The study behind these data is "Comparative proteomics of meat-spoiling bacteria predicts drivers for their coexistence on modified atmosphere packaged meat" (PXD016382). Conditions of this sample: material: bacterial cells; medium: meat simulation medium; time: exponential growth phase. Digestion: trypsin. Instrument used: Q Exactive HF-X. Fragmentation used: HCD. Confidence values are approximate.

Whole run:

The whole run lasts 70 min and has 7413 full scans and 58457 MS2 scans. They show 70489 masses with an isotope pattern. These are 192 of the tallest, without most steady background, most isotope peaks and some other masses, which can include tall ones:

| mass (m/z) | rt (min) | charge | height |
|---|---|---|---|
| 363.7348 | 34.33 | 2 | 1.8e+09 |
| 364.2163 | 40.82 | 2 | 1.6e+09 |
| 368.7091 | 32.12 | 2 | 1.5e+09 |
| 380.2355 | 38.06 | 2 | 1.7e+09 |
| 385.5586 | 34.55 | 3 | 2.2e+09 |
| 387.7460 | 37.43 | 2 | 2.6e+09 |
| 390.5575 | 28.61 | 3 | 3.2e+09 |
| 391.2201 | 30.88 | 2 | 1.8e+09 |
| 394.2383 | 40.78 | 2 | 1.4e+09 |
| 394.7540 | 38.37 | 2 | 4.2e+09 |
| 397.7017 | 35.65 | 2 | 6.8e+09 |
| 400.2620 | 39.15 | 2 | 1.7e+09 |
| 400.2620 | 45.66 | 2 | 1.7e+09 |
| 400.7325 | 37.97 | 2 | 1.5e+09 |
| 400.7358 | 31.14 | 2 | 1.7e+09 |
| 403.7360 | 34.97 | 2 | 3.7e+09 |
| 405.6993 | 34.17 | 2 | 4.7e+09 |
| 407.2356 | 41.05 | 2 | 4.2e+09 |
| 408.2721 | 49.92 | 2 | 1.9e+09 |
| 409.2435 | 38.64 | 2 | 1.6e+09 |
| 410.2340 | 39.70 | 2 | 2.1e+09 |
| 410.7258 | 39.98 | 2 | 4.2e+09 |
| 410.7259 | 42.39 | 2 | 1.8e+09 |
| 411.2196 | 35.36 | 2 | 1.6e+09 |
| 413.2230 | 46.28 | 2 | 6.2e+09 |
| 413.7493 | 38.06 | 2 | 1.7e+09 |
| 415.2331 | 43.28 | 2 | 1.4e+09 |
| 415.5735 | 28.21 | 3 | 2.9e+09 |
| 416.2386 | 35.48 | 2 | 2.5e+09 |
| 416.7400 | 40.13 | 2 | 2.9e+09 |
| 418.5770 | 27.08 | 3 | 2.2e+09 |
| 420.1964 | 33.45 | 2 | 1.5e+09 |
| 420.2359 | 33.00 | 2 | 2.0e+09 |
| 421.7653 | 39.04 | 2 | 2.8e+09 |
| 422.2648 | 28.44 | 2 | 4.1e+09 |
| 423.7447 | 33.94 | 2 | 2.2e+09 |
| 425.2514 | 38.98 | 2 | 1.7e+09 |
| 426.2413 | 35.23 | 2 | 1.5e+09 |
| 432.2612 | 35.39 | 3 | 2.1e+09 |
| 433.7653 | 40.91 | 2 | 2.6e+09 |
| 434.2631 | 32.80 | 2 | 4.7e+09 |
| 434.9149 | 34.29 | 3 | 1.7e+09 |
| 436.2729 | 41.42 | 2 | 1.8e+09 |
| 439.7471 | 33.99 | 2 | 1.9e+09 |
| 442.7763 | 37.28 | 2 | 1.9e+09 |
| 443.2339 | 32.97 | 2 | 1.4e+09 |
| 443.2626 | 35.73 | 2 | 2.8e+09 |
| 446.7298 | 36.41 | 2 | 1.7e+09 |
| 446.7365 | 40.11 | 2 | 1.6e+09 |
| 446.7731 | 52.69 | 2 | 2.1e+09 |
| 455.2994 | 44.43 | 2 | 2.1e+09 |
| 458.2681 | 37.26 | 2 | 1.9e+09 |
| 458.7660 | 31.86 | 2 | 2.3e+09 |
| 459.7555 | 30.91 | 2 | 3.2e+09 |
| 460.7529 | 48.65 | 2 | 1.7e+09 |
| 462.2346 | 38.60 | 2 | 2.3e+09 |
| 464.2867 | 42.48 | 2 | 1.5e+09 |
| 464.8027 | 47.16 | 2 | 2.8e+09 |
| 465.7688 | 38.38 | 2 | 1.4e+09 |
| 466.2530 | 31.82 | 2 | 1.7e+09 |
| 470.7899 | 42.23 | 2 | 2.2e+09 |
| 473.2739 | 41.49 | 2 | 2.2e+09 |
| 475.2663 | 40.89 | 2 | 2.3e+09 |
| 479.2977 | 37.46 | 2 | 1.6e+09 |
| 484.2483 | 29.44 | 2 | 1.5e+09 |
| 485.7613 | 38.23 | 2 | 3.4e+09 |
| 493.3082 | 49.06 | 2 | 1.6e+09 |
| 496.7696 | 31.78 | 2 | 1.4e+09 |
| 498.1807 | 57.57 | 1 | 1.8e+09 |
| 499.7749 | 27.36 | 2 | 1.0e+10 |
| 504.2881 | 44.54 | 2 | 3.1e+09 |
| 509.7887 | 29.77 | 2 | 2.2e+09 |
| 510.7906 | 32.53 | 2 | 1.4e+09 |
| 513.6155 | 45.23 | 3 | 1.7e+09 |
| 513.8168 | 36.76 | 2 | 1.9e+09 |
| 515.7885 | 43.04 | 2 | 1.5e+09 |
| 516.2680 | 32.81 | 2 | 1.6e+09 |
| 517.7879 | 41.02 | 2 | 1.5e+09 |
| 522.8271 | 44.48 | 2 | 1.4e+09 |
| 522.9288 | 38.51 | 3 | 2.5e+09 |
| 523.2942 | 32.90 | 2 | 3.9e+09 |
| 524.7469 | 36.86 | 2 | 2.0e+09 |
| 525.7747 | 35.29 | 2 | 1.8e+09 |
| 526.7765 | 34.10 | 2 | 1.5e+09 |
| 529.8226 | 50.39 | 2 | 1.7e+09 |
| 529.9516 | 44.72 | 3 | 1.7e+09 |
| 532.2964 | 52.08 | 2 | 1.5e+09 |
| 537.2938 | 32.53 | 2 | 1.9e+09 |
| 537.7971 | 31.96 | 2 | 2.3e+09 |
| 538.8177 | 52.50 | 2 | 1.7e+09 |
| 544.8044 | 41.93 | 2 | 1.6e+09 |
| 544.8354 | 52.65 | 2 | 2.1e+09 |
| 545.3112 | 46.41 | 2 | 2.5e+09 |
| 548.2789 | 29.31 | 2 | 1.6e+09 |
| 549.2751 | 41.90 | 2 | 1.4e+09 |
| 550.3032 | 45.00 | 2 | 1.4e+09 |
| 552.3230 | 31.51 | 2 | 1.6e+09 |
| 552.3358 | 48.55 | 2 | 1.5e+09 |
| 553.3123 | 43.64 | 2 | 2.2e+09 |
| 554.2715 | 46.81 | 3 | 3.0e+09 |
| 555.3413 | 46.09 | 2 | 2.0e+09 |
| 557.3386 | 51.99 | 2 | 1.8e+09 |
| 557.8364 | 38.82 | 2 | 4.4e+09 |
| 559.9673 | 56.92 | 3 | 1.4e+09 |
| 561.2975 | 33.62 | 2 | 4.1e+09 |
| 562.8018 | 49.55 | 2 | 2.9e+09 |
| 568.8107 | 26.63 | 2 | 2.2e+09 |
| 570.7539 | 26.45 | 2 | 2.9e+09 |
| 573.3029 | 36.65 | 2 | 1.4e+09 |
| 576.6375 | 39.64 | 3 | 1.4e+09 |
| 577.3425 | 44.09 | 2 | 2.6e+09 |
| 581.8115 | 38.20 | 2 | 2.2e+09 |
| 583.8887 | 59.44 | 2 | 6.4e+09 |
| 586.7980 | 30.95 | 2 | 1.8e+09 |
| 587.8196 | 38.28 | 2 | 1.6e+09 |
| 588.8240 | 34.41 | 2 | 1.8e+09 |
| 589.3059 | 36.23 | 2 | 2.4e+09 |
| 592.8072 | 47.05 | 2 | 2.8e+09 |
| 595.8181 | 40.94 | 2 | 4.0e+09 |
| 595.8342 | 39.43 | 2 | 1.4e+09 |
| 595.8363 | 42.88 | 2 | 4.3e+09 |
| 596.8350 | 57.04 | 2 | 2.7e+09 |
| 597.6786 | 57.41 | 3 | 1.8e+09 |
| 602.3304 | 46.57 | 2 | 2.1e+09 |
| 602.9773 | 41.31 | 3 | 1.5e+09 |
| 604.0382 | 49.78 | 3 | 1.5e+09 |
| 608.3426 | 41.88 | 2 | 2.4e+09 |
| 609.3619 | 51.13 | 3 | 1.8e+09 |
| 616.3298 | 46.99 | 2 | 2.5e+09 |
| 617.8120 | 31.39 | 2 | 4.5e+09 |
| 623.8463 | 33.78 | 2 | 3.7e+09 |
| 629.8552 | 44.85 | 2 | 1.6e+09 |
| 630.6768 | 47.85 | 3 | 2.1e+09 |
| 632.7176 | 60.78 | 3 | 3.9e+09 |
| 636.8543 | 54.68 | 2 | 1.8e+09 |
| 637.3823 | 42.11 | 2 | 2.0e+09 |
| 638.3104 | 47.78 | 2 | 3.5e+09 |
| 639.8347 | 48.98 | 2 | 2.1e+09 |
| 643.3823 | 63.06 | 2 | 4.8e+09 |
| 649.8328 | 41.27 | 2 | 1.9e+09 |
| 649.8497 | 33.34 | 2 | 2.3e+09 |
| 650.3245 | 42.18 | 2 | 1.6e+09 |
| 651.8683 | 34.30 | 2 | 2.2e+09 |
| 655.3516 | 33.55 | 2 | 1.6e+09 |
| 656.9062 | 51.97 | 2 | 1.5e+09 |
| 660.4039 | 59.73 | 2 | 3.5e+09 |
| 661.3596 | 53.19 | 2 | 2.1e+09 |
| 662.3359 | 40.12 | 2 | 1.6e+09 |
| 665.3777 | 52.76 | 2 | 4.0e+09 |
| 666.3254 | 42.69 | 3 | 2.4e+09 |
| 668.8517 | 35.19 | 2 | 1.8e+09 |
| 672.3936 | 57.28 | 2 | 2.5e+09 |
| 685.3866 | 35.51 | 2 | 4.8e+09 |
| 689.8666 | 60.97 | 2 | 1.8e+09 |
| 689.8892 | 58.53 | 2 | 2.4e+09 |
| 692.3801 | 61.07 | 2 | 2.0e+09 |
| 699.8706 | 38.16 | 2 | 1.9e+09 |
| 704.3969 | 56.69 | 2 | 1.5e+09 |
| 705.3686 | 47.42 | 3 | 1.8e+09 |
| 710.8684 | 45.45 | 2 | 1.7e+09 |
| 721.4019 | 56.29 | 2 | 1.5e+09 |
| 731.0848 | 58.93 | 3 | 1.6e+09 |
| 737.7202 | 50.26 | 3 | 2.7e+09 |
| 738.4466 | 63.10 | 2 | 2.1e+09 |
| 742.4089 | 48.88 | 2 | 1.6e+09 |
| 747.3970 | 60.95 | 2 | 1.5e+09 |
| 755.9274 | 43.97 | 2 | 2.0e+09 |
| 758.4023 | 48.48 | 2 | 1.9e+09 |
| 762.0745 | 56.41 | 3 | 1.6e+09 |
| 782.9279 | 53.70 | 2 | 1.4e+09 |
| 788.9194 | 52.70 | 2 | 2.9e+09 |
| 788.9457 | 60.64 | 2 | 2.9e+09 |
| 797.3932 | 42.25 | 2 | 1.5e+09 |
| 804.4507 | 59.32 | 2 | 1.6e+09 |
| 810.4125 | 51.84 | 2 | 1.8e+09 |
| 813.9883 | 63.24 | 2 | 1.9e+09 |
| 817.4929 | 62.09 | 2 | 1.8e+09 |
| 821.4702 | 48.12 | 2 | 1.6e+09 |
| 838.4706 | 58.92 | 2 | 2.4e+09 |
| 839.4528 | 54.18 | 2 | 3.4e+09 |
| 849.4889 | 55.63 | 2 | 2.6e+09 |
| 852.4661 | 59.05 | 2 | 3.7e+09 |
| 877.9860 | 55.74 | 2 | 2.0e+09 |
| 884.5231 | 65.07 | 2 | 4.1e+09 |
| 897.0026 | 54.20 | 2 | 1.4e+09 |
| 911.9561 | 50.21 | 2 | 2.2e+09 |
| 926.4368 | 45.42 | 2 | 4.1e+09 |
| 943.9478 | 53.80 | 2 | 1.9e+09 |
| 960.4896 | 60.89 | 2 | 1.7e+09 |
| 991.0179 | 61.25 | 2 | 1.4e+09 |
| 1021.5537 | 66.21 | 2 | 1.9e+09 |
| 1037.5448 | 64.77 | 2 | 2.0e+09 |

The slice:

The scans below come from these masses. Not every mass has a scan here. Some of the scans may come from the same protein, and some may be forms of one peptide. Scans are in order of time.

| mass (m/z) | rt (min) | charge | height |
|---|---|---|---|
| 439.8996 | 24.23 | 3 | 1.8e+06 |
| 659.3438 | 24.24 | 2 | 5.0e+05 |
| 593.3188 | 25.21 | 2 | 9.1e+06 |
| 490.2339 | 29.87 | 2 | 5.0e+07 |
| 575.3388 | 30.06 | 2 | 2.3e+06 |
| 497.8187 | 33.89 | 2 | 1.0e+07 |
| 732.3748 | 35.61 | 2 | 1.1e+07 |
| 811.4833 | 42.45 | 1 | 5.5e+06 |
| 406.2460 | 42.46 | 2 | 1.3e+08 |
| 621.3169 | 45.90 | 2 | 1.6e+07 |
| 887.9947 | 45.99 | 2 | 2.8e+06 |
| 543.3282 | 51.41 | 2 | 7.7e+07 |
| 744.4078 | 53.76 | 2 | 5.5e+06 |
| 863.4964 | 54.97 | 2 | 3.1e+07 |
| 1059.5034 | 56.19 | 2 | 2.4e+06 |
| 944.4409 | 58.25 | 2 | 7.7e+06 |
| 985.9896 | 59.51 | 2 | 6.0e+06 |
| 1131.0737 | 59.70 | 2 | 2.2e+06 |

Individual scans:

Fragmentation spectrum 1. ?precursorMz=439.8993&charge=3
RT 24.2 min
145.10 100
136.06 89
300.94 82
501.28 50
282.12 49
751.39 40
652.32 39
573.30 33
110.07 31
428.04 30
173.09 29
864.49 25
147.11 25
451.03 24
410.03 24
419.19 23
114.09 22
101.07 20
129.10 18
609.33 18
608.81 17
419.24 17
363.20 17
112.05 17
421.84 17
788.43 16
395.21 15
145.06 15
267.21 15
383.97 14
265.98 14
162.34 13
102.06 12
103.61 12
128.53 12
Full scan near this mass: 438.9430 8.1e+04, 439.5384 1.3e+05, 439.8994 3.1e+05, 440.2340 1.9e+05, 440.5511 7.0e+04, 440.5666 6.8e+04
Best candidate: TASGHLVTSTSEK
Estimated probability: 99%
From: Exported cell wall lytic enzyme (walL, A0A2X0S8W3)
Assignments:
a2	145.10
y9++	501.28
internal SGH	282.12
y7	751.39
y6	652.32
y11++	573.30
immonium H	110.07
b2	173.09
y1	147.11
y1-H2O	129.10
y12++	608.81
y3	363.20
internal SGHL	395.21
immonium E	102.06

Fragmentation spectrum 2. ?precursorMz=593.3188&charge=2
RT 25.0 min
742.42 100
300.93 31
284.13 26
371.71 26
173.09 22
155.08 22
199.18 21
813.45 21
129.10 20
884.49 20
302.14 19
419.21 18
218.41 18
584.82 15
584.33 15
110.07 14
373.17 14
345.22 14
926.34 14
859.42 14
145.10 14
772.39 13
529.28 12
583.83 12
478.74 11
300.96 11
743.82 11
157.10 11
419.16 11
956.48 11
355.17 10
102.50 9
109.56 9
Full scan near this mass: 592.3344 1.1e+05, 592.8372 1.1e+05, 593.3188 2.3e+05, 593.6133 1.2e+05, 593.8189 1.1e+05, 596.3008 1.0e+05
Best candidate: ATEAAPQATTPK
Estimated probability: 90%
From: Exported cell wall lytic enzyme (walL, A0A2X0S8W3)
Assignments:
y7	742.42
b3-H2O	284.13
y7++	371.71
b2	173.09
b2-H2O	155.08
y8	813.45
y1-H2O	129.10
y9	884.49
b3	302.14
b4	373.17
y3	345.22
a2	145.10
b4-H2O	355.17

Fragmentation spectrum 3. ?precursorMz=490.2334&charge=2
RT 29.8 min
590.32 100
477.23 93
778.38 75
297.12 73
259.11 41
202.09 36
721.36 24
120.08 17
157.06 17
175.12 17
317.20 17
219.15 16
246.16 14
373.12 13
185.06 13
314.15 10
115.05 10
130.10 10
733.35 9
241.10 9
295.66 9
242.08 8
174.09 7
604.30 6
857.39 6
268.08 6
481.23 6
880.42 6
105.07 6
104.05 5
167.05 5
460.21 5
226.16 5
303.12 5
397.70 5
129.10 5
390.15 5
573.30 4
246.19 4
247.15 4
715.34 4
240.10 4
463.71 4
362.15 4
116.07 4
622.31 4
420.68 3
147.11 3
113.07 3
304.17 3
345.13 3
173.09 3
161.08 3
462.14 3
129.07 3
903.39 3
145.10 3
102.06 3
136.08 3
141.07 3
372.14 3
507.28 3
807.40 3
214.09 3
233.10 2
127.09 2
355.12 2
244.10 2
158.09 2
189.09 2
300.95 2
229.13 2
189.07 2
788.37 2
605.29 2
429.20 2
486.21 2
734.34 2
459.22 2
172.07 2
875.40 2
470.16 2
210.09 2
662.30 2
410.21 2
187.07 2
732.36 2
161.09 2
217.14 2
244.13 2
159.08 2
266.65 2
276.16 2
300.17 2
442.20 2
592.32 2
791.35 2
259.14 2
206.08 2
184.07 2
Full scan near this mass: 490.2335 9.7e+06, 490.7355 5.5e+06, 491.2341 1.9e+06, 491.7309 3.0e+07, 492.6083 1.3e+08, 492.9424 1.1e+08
Best candidate: SNGMIC(cam)AAR
Estimated probability: 99%
From: DUF4479 domain-containing protein (CNY62_10185, A0A1D2LFM6)
Assignments:
y5	590.32
y4	477.23
y7	778.38
b3	259.11
b2	202.09
y6	721.36
y1	175.12
y3	317.20
y2	246.16
b4-NH3	373.12
b2-NH3	185.06
b3-H2O	241.10
y5++	295.66
b3-NH3	242.08
a2	174.09
precursor-H2O++	481.23
immonium M	104.05
y4-NH3	460.21
internal NGM	303.12
b4	390.15
a4	362.15
internal GM-CO	161.08
b4-H2O	372.14
y1-NH3	158.09
y2-NH3	229.13
internal GM	189.07
b5-NH3	486.21
y4-H2O	459.22
internal NG	172.07
y8-NH3	875.40
y3-NH3	300.17
b2-H2O	184.07

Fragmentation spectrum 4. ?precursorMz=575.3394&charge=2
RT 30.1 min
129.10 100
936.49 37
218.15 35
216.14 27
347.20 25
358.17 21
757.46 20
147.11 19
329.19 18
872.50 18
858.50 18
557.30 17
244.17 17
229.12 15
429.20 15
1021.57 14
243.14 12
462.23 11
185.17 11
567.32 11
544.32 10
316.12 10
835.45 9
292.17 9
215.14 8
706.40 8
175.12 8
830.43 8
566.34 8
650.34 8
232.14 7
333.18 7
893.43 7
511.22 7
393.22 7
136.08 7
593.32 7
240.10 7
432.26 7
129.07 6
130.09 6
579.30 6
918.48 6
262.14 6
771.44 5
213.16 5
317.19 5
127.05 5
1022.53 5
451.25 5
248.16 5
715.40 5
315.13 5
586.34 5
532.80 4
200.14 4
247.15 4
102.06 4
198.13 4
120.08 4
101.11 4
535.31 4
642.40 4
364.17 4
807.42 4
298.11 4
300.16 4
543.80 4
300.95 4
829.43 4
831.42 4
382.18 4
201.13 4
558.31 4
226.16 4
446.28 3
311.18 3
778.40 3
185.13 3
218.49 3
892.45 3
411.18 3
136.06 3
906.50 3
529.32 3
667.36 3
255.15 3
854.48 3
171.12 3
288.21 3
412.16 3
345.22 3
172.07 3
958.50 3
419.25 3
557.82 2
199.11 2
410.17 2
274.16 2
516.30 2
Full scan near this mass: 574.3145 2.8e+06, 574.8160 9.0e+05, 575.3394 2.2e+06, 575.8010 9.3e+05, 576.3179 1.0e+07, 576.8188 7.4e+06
Best candidate: KYTPLTTTPK
Estimated probability: 99%
From: Holliday junction resolvase RecU (recU, A0A2X0R377)
Assignments:
y1-H2O	129.10
y7	757.46
y1	147.11
y8	858.50
y2	244.17
y9	1021.57
b2	292.17
precursor-H2O++	566.34
b3	393.22
immonium Y	136.08
y1-NH3	130.09
b5-NH3	586.34
a1	101.11
y6-H2O	642.40
y2-H2O	226.16
b8	906.50
y3	345.22
y5++	274.16

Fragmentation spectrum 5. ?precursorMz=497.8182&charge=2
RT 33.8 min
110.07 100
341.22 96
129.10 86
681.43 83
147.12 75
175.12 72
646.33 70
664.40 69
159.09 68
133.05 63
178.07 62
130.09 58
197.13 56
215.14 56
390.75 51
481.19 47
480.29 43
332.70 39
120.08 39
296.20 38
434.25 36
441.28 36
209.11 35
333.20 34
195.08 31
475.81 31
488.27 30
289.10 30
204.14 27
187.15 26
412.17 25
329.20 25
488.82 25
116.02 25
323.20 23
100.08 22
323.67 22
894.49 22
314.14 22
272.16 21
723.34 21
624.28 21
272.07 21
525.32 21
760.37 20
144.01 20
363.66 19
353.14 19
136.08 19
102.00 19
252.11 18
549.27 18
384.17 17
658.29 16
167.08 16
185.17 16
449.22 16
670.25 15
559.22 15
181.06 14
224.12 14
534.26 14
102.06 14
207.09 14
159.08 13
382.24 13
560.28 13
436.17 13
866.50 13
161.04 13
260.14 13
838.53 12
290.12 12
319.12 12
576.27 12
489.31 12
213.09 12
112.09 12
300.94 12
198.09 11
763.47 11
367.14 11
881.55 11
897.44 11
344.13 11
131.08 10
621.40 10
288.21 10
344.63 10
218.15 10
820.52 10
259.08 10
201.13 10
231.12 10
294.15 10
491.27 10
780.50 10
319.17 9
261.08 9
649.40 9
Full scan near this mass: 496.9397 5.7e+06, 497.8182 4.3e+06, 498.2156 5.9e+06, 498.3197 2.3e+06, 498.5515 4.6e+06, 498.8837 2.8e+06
Best candidate: ITVPVRPGR
Estimated probability: 99%
From: HPr kinase/phosphorylase (hprK, A0A1D2K0T4)
Assignments:
y6++	341.22
y6	681.43
y1	175.12
y6-NH3	664.40
b2-H2O	197.13
b2	215.14
y7++	390.75
y6-NH3++	332.70
b3-H2O	296.20
y8++	441.28
a2	187.15
y3	329.20
precursor-H2O++	488.82
y7-NH3++	382.24
precursor-NH3++	489.31
immonium R-NH3	112.09
y7-NH3	763.47
y8	881.55
b8	820.52
y7	780.50
b6-NH3	649.40
Likely also present: C(cam)QFC(cam)HNPDTWK, 3+, precursor 498.22. Ions: y1 147.12, b2 289.10, y2 333.20, y3 434.25, b3 436.17, y4 549.27, y5 646.33, y6 760.37, y7 897.44

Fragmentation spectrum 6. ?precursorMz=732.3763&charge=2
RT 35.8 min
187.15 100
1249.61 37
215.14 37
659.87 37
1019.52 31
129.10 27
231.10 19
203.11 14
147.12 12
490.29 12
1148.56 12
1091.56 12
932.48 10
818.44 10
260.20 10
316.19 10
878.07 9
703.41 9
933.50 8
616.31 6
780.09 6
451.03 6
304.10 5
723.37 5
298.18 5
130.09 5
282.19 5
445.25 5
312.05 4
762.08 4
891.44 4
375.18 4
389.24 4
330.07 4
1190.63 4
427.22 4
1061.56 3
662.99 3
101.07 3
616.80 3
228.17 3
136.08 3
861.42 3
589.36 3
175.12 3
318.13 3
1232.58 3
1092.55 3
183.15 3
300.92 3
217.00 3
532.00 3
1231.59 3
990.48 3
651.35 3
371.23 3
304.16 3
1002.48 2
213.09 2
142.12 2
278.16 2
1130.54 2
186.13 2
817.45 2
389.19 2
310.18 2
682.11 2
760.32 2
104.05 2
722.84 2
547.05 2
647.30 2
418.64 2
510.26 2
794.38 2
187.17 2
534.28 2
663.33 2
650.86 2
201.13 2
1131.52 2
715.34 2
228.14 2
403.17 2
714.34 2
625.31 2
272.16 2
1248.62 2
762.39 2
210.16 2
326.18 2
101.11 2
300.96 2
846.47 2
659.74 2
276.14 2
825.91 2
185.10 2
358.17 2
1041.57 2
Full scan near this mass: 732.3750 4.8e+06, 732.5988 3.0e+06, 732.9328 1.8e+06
Best candidate: TITESNN(deam)NVTEIK
Estimated probability: 70%
Close rivals: TITESN(deam)NNVTEIK, probability 25%
Too few site-determining ions to place the modification firmly.
From: DUF4479 domain-containing protein (CNY62_10185, A0A1D2LFM6)
Assignments for the leading candidate:
a2	187.15
y11	1249.61
b2	215.14
y9	1019.52
y1-H2O	129.10
internal TE	231.10
internal TE-CO	203.11
y1	147.12
y4	490.29
y10	1148.56
y8	932.48
y7	818.44
y2	260.20
b3	316.19
y6	703.41
y11-H2O++	616.31
precursor-H2O++	723.37
b3-H2O	298.18
y1-NH3	130.09
y3	389.24
b4-H2O	427.22
y11-NH3++	616.80
y5	589.36
internal TES	318.13
y11-NH3	1232.58
y3-H2O	371.23
y9-NH3	1002.48
internal TE-H2O	213.09
y9++	510.26
internal VT	201.13
y11++	625.31
immonium K	101.11

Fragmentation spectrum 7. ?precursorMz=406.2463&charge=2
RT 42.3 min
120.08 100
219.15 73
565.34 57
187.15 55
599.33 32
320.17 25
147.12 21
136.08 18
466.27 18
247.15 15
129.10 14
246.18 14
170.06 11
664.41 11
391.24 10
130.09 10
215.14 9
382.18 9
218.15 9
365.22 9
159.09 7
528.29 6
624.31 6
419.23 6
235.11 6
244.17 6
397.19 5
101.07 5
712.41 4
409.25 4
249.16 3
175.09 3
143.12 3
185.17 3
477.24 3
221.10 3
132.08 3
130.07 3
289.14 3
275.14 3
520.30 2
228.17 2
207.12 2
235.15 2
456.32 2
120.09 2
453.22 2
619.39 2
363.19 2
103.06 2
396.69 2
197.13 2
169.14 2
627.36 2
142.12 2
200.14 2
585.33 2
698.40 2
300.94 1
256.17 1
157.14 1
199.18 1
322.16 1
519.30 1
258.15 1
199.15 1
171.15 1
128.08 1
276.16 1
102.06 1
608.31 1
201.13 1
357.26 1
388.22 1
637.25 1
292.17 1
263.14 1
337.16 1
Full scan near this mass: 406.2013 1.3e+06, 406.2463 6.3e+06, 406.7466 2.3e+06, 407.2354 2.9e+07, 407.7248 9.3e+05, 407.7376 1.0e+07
Best candidate: FVVGYVK
Estimated probability: 99%
From: DUF4479 domain-containing protein (CNY62_10185, A0A1D2LFM6)
Assignments:
immonium F	120.08
a2	219.15
y5	565.34
internal VGY	320.17
y1	147.12
immonium Y	136.08
y4	466.27
b2	247.15
y1-H2O	129.10
y2	246.18
y6	664.41
y3-H2O	391.24
y1-NH3	130.09
internal VVGY	419.23
y3	409.25
internal GY	221.10
y2-H2O	228.17
internal YV-CO	235.15
internal VVG	256.17
internal VV	199.15
internal VV-CO	171.15
internal YV	263.14
Likely also present: TLAYFAK, 2+, precursor 407.24. Ions: b2 215.14, y2 218.15, y3 365.22, y4 528.29, y5 599.33, y6 712.41

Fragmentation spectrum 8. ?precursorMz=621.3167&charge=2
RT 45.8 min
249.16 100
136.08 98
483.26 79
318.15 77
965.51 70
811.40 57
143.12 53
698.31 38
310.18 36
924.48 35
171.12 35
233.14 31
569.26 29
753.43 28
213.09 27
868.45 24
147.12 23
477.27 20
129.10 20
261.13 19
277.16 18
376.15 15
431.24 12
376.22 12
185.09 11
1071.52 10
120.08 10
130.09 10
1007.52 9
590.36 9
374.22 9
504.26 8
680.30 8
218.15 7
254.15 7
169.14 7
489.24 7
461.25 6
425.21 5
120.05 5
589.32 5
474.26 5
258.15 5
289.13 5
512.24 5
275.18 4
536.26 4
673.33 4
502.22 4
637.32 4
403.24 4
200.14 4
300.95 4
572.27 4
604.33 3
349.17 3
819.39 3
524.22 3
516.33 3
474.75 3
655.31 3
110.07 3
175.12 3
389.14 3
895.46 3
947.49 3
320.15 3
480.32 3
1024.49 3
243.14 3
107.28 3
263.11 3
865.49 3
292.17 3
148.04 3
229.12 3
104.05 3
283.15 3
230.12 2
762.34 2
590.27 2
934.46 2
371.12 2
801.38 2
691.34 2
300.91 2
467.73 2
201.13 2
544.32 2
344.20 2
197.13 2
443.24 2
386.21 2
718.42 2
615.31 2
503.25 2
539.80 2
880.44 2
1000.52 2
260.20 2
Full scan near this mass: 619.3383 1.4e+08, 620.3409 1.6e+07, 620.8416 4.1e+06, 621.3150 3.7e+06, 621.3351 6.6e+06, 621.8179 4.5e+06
Best candidate: GIM(ox)ILEGSDYK
Estimated probability: 99%
From: DUF4479 domain-containing protein (CNY62_10185, A0A1D2LFM6)
Assignments:
immonium Y	136.08
b3	318.15
y7	811.40
a2	143.12
y6	698.31
y2	310.18
y8	924.48
b2	171.12
internal IM(ox)-CO	233.14
y5	569.26
y1	147.12
y1-H2O	129.10
internal IM(ox)	261.13
b4	431.24
y9	1071.52
y1-NH3	130.09
y9-CH4SO	1007.52
internal IM(ox)I	374.22
y9-CH4SO++	504.26
y6-H2O	680.30
b3-CH4SO	254.15
y3	425.21
precursor-CH4SO++	589.32
y4	512.24
y9++	536.26
a4	403.24
internal EGSD	389.14
b5-CH4SO	480.32
internal LE	243.14
y2-H2O	292.17
immonium M	104.05
Likely also present: YLPDYLTTQK, 2+, precursor 621.33. Ions: y2 275.18, b2 277.16, y3 376.22, y4 477.27, b4 489.24, y5 590.36, y6 753.43, y7 868.45, y8 965.51

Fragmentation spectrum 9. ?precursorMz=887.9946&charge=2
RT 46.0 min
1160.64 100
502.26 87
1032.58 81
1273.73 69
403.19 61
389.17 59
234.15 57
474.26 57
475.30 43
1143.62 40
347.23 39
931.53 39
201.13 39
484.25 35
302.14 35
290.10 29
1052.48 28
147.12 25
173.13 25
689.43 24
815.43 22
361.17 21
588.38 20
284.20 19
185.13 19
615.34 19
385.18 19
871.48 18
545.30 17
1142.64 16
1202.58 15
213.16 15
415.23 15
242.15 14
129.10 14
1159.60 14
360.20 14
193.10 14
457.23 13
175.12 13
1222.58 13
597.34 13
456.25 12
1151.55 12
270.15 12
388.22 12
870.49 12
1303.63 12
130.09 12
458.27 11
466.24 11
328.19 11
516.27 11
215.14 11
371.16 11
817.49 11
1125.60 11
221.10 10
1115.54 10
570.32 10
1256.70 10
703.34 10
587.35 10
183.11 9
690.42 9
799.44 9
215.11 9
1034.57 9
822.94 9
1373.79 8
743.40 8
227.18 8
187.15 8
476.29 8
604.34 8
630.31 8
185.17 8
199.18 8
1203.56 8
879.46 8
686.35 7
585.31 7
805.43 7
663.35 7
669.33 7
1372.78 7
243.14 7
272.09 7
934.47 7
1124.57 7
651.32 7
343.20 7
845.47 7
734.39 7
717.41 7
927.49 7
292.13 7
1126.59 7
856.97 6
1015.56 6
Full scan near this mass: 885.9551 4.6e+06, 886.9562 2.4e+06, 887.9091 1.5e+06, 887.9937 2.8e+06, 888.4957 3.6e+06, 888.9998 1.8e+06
Best candidate: LSSDVIQTNQTLQLSK
Estimated probability: 99%
From: Exported cell wall lytic enzyme (walL, A0A2X0S8W3)
Assignments:
y10	1160.64
b5	502.26
y9	1032.58
y11	1273.73
b4	403.19
internal SSDV	389.17
y2	234.15
a5	474.26
y4	475.30
y10-NH3	1143.62
y3	347.23
y8	931.53
b2	201.13
b5-H2O	484.25
internal SDV	302.14
internal SSD	290.10
y1	147.12
a2	173.13
y6	689.43
y5	588.38
b6	615.34
b4-H2O	385.18
y10-H2O	1142.64
internal VI	213.16
internal SDVI	415.23
internal IQ	242.15
y1-H2O	129.10
b6-H2O	597.34
internal DVIQ	456.25
b3-H2O	270.15
y1-NH3	130.09
y4-NH3	458.27
internal DVI	328.19
internal TL	215.14
y7	817.49
y11-NH3	1256.70
a6	587.35
b2-H2O	183.11
internal DV	215.11
y15-NH3++	822.94
b7	743.40
internal TL-CO	187.15
internal VI-CO	185.17
internal SSD-H2O	272.09
internal IQT	343.20
y9-NH3	1015.56

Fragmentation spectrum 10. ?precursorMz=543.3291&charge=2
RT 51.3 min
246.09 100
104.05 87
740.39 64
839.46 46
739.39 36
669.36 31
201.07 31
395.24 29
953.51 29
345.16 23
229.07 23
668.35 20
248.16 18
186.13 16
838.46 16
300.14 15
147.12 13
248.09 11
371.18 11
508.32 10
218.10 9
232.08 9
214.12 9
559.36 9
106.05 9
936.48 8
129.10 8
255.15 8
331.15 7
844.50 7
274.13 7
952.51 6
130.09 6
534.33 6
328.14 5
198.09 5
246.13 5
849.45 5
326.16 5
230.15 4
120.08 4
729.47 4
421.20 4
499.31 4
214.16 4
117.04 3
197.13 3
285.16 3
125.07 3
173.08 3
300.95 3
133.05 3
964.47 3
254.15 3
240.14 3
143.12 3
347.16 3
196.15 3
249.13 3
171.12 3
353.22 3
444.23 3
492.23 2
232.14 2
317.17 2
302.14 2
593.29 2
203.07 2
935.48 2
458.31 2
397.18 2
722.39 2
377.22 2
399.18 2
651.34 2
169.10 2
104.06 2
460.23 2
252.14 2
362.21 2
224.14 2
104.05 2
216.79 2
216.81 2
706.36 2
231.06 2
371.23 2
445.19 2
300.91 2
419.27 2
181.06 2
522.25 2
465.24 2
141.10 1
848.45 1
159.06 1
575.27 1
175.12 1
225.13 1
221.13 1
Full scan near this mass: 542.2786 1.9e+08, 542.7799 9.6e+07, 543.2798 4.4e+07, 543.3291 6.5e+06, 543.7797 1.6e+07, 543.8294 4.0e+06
Best candidate: QLDGITLIGR
Estimated probability: 90%
From: HPr kinase/phosphorylase (hprK, A0A1D2K0T4)
Assignments:
y5	559.36
y8	844.50
y7	729.47
a2	214.16
y2	232.14
y4	458.31
b4-NH3	397.18
b2-H2O	224.14
y1	175.12
b2-NH3	225.13

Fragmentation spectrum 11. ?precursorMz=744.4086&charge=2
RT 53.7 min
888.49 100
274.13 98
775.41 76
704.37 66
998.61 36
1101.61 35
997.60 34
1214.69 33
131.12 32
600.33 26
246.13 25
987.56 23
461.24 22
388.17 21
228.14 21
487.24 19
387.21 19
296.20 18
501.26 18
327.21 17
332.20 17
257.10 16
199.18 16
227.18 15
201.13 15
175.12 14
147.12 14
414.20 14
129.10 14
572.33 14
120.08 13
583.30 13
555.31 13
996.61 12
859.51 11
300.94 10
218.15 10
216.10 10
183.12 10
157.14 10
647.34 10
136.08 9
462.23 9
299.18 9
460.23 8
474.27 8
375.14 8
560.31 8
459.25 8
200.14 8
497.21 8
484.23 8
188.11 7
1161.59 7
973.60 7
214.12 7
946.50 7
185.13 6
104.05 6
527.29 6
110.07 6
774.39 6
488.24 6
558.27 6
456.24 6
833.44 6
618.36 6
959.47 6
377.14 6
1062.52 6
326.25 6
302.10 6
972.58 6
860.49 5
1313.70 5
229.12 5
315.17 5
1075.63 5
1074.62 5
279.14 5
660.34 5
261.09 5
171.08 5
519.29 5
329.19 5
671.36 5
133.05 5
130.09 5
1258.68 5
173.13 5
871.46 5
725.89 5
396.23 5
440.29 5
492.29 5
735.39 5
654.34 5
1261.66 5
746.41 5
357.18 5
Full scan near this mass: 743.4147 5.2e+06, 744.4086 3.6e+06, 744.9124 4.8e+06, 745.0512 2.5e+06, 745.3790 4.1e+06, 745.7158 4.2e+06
Best candidate: LC(cam)LNVLAGSVENAK
Estimated probability: 99%
From: 2-dehydro-3-deoxy-phosphogluconate aldolase (dgaF, A0A1D2LSL6)
Assignments:
y9	888.49
b2	274.13
y8	775.41
y7	704.37
y11	1101.61
y12	1214.69
b5	600.33
a2	246.13
y10	987.56
y4	461.24
internal C(cam)LN	388.17
internal LN	228.14
internal C(cam)LNV	487.24
b3	387.21
b4	501.26
internal LNV	327.21
y3	332.20
y2-NH3	201.13
y1	147.12
internal VENA	414.20
y1-H2O	129.10
a5	572.33
b5-NH3	583.30
y2	218.15
internal LA-CO	157.14
y6	647.34
y5	560.31
y2-H2O	200.14
b4-NH3	484.23
internal NV	214.12
internal LA	185.13
internal VE	229.12
y3-NH3	315.17
internal LAGS	329.19
immonium C(cam)	133.05
y1-NH3	130.09
y9-NH3	871.46
internal LNVL	440.29
Likely also present: NTFGSYLHGALLANNADLADR, 3+, precursor 745.05. Ions: y1 175.12, b2 216.10, y4 474.27, y6 660.34, y7 774.39, y9 959.47, b11 1161.59, y13 1313.70

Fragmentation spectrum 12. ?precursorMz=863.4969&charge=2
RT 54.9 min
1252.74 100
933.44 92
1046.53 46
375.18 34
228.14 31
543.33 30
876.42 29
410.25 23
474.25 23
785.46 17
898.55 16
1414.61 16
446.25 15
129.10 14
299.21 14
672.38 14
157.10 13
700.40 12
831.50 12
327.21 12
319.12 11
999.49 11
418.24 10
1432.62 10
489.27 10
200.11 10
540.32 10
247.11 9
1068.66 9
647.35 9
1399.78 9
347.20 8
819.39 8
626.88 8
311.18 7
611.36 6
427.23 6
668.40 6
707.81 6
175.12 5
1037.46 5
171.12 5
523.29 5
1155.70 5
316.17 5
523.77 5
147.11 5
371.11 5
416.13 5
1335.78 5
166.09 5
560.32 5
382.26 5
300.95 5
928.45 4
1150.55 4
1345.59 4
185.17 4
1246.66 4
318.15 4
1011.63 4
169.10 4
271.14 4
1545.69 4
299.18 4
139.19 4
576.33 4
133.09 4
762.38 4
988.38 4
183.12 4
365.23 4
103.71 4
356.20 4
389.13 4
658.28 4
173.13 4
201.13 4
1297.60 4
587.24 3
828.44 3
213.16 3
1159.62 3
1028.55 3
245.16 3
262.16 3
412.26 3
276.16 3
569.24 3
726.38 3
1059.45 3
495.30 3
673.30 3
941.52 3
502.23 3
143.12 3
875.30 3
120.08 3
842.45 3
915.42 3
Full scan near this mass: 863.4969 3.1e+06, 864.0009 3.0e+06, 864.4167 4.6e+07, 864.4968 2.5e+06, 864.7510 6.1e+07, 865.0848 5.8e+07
Best candidate: VGAVM(ox)PSGLIIEPSALR
Estimated probability: 99%
From: DUF4479 domain-containing protein (CNY62_10185, A0A1D2LFM6)
Assignments:
y12	1252.74
internal GAVM(ox)	375.18
b3	228.14
y5	543.33
b5-CH4SO	410.25
b5	474.25
y7	785.46
y8	898.55
a5	446.25
a2	129.10
a4	299.21
y6	672.38
b2	157.10
y13++	700.40
precursor-CH4SO++	831.50
b4	327.21
y10	1068.66
y13	1399.78
y12++	626.88
y13-CH4SO++	668.40
y1	175.12
y11	1155.70
y13-CH4SO	1335.78
internal AVM(ox)	318.15
y9	1011.63
b9	828.44

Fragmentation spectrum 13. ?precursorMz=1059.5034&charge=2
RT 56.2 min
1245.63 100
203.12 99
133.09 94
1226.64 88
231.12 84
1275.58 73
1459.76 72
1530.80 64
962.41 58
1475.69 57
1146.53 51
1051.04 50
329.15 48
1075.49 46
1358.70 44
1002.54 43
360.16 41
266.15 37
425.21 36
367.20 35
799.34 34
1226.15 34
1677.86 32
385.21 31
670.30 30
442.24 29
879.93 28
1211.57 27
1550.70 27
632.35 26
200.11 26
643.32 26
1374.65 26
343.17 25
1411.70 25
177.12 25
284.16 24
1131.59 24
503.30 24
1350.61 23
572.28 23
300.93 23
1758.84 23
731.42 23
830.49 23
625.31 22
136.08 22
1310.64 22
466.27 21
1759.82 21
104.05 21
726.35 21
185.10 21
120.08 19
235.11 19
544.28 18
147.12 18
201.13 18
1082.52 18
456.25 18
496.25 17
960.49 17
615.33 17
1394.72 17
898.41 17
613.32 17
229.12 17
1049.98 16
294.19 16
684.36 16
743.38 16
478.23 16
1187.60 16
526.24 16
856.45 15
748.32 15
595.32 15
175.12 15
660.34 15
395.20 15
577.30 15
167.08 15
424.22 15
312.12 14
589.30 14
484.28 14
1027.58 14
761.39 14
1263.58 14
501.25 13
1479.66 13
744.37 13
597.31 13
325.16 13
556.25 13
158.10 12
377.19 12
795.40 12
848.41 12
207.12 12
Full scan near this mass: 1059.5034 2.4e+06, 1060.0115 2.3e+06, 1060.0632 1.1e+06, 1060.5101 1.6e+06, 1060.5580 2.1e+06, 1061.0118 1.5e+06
Best candidate: MVEPSVTVEALYENM(ox)DFK
Estimated probability: 90%
From: HPr kinase/phosphorylase (hprK, A0A1D2K0T4)
Assignments:
a2	203.12
b2	231.12
y10	1275.58
y7	962.41
y12	1475.69
y9	1146.53
y8	1075.49
b3	360.16
internal PSV-H2O	266.15
y6	799.34
internal PSVT	385.21
y5	670.30
y15++	879.93
y10-CH4SO	1211.57
b6	643.32
y11	1374.65
y12-CH4SO	1411.70
internal PSV	284.16
y15	1758.84
b6-H2O	625.31
immonium Y	136.08
y11-CH4SO	1310.64
immonium M	104.05
b7-H2O	726.35
immonium F	120.08
y1	147.12
a6	615.33
y7-CH4SO	898.41
y2	294.19
b5-H2O	526.24
internal PSVTV	484.28
b7	744.37
y4	556.25
Likely also present: QAELFATINEGDVVEGTVAR, 2+, precursor 1060.05. Ions: y1 175.12, b2 200.11, b3 329.15, b4 442.24, y5 503.30, y6 632.35, b6 660.34, y7 731.42, y8 830.49, y10 1002.54, y12 1245.63, y13 1358.70, y14 1459.76, y15 1530.80

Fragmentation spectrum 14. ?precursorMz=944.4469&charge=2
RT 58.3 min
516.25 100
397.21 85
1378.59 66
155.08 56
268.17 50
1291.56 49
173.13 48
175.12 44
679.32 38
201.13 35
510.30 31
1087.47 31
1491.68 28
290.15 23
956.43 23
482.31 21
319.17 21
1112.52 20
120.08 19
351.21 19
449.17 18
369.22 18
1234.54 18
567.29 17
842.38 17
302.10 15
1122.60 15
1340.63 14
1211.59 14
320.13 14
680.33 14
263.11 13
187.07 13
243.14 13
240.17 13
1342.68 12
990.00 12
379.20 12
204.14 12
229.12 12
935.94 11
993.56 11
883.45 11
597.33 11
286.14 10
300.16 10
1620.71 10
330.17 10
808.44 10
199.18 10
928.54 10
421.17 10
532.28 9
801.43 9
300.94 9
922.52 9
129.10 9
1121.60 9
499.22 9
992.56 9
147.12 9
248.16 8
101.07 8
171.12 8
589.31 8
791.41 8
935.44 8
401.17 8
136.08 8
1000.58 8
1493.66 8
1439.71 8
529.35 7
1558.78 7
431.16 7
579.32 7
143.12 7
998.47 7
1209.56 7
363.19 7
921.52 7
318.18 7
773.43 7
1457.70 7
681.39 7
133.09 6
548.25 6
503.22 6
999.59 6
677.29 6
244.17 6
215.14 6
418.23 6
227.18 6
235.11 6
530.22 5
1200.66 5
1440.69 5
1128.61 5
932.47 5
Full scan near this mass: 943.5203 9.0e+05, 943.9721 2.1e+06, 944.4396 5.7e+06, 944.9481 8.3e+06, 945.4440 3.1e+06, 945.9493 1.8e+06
Best candidate: PGLELSGFMNYYPEDR
Estimated probability: 99%
From: HPr kinase/phosphorylase (hprK, A0A1D2K0T4)
Assignments:
y4	516.25
b4	397.21
y11	1378.59
b2	155.08
b3	268.17
y10	1291.56
internal LS-CO	173.13
y1	175.12
y5	679.32
internal LS	201.13
b5	510.30
y8	1087.47
y12	1491.68
y2	290.15
y7	956.43
a5	482.31
immonium F	120.08
a4	369.22
y9	1234.54
y6	842.38
internal LE	243.14
a3	240.17
b4-H2O	379.20
precursor-H2O++ isotope	935.94
b6	597.33
internal GLE	300.16
internal ELS	330.17
b8	801.43
y4-NH3	499.22
internal GL	171.12
precursor-H2O++	935.44
immonium Y	136.08
b6-H2O	579.32
internal GL-CO	143.12
a8	773.43
internal LE-CO	215.14
b9	932.47

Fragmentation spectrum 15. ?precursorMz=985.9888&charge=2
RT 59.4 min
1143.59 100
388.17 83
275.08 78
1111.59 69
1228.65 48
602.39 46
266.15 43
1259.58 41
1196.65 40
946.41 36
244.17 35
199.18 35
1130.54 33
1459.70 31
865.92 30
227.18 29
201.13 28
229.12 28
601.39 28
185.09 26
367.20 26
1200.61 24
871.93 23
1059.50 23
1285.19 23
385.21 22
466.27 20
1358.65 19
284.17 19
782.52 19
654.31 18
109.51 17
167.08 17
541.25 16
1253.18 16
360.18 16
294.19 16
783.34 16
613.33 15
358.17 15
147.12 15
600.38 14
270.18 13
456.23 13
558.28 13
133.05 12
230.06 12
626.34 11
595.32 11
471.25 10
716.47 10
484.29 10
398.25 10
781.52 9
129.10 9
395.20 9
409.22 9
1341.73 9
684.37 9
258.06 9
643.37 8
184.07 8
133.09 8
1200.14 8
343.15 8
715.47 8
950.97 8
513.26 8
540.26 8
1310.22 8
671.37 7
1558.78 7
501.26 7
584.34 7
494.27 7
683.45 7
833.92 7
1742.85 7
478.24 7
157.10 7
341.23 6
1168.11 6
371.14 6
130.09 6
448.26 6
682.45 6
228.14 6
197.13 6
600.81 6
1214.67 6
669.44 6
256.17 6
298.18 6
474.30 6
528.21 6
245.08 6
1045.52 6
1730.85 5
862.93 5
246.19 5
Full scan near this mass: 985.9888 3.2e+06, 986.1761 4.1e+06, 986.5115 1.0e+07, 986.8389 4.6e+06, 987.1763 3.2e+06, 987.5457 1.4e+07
Relative to scan 13, this peptide measures about 147.03 Da lighter. Shared peaks include that scan's y1 and y2. Shifted by that mass: scan 13's y4 to 409.22 (y3 here).
Best candidate: VEPSVTVEALYENMDFK
Estimated probability: 99%
From: HPr kinase/phosphorylase (hprK, A0A1D2K0T4)
Assignments:
internal PSV-H2O	266.15
y10	1259.58
y7	946.41
y9	1130.54
y12	1459.70
a2	201.13
b2	229.12
y15++	871.93
y8	1059.50
internal PSVT	385.21
y11	1358.65
internal PSV	284.17
y2	294.19
y6	783.34
b6	613.33
y1	147.12
b6-H2O	595.32
y1-H2O	129.10
b4-H2O	395.20
y3	409.22
y4	540.26
y13	1558.78
b5-H2O	494.27
y15	1742.85
y1-NH3	130.09
a3	298.18
y15-H2O++	862.93

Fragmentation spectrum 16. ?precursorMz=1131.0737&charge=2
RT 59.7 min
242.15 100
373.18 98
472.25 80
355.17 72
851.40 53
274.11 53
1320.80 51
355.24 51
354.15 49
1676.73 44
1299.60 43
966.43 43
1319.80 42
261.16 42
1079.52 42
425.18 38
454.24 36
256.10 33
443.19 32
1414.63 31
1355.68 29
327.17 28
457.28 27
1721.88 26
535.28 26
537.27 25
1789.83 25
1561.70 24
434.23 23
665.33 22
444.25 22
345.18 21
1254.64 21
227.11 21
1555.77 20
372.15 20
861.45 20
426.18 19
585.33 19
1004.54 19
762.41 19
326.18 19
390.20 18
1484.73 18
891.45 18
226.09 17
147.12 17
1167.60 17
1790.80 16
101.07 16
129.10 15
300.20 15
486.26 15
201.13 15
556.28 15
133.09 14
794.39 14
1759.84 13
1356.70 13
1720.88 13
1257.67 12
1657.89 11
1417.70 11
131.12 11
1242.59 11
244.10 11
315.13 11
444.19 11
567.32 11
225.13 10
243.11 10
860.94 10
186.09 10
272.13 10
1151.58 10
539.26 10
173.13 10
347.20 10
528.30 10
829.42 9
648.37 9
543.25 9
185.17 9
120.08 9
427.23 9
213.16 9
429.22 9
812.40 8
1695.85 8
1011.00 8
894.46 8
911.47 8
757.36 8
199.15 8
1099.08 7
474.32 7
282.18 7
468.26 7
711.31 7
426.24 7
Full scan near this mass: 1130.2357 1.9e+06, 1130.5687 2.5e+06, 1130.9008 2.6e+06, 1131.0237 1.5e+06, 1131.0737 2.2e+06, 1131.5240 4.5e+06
Best candidate: IQLFGM(ox)AETSYLENLTSAEK
Estimated probability: 99%
From: HPr kinase/phosphorylase (hprK, A0A1D2K0T4)
Assignments:
b2	242.15
b3	355.24
y12	1355.68
y5	535.28
y4	434.23
y11	1254.64
y14	1555.77
y9	1004.54
y7	762.41
y13	1484.73
y8	891.45
y1	147.12
y10	1167.60
immonium Q	101.07
y1-H2O	129.10
y16	1759.84
b2-NH3	225.13
y3	347.20
y6	648.37
immonium F	120.08
precursor-CH4SO++	1099.08
Likely also present: GDTVVIDFDGYLDGEQFEGGK, 2+, precursor 1131.03. Ions: y3 261.16, b3 274.11, b4 373.18, y4 390.20, b5 472.25, y5 537.27, b6 585.33, y6 665.33, y8 851.40, y9 966.43, y10 1079.52, y11 1242.59, y12 1299.60, y13 1414.63, y14 1561.70, y15 1676.73, y16 1789.83

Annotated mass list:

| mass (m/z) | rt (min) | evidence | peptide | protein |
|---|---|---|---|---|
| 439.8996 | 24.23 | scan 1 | TASGHLVTSTSEK | walL |
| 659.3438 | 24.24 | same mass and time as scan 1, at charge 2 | TASGHLVTSTSEK | walL |
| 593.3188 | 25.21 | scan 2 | ATEAAPQATTPK | walL |
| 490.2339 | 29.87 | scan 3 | SNGMIC(cam)AAR | DUF4479 domain-containing protein (A0A1D2LFM6) |
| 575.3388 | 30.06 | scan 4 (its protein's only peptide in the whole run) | KYTPLTTTPK | recU (rests on one peptide) |
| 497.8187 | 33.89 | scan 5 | ITVPVRPGR | hprK |
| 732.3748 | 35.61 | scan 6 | TITESNN(deam)NVTEIK (site uncertain) | DUF4479 domain-containing protein (A0A1D2LFM6) |
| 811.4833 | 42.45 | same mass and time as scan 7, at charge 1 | FVVGYVK | DUF4479 domain-containing protein (A0A1D2LFM6) |
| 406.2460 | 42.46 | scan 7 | FVVGYVK | DUF4479 domain-containing protein (A0A1D2LFM6) |
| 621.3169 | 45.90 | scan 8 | GIM(ox)ILEGSDYK | DUF4479 domain-containing protein (A0A1D2LFM6) |
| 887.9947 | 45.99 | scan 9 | LSSDVIQTNQTLQLSK | walL |
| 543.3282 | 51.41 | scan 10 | QLDGITLIGR | hprK |
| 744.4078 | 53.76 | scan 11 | LC(cam)LNVLAGSVENAK | dgaF |
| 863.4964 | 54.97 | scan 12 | VGAVM(ox)PSGLIIEPSALR | DUF4479 domain-containing protein (A0A1D2LFM6) |
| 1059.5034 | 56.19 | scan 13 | MVEPSVTVEALYENM(ox)DFK | hprK |
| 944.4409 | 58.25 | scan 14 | PGLELSGFMNYYPEDR | hprK |
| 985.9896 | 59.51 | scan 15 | VEPSVTVEALYENMDFK | hprK |
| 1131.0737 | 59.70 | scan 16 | IQLFGM(ox)AETSYLENLTSAEK | hprK |

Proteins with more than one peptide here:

- Scans 1, 2 and 9: 3 peptides of Exported cell wall lytic enzyme (walL, A0A2X0S8W3). These scans cover residues 59-74, 135-146 and 208-220 of its 279 residues.
- Scans 3, 6, 7, 8 and 12: 5 peptides of DUF4479 domain-containing protein (CNY62_10185, A0A1D2LFM6). These scans cover residues 28-40, 98-104, 147-163, 167-175 and 187-197 of its 206 residues.
- Scans 5, 10, 13, 14, 15 and 16: 6 peptides of HPr kinase/phosphorylase (hprK, A0A1D2K0T4). These scans cover residues 1-18, 38-73, 185-194 and 263-271 of its 312 residues.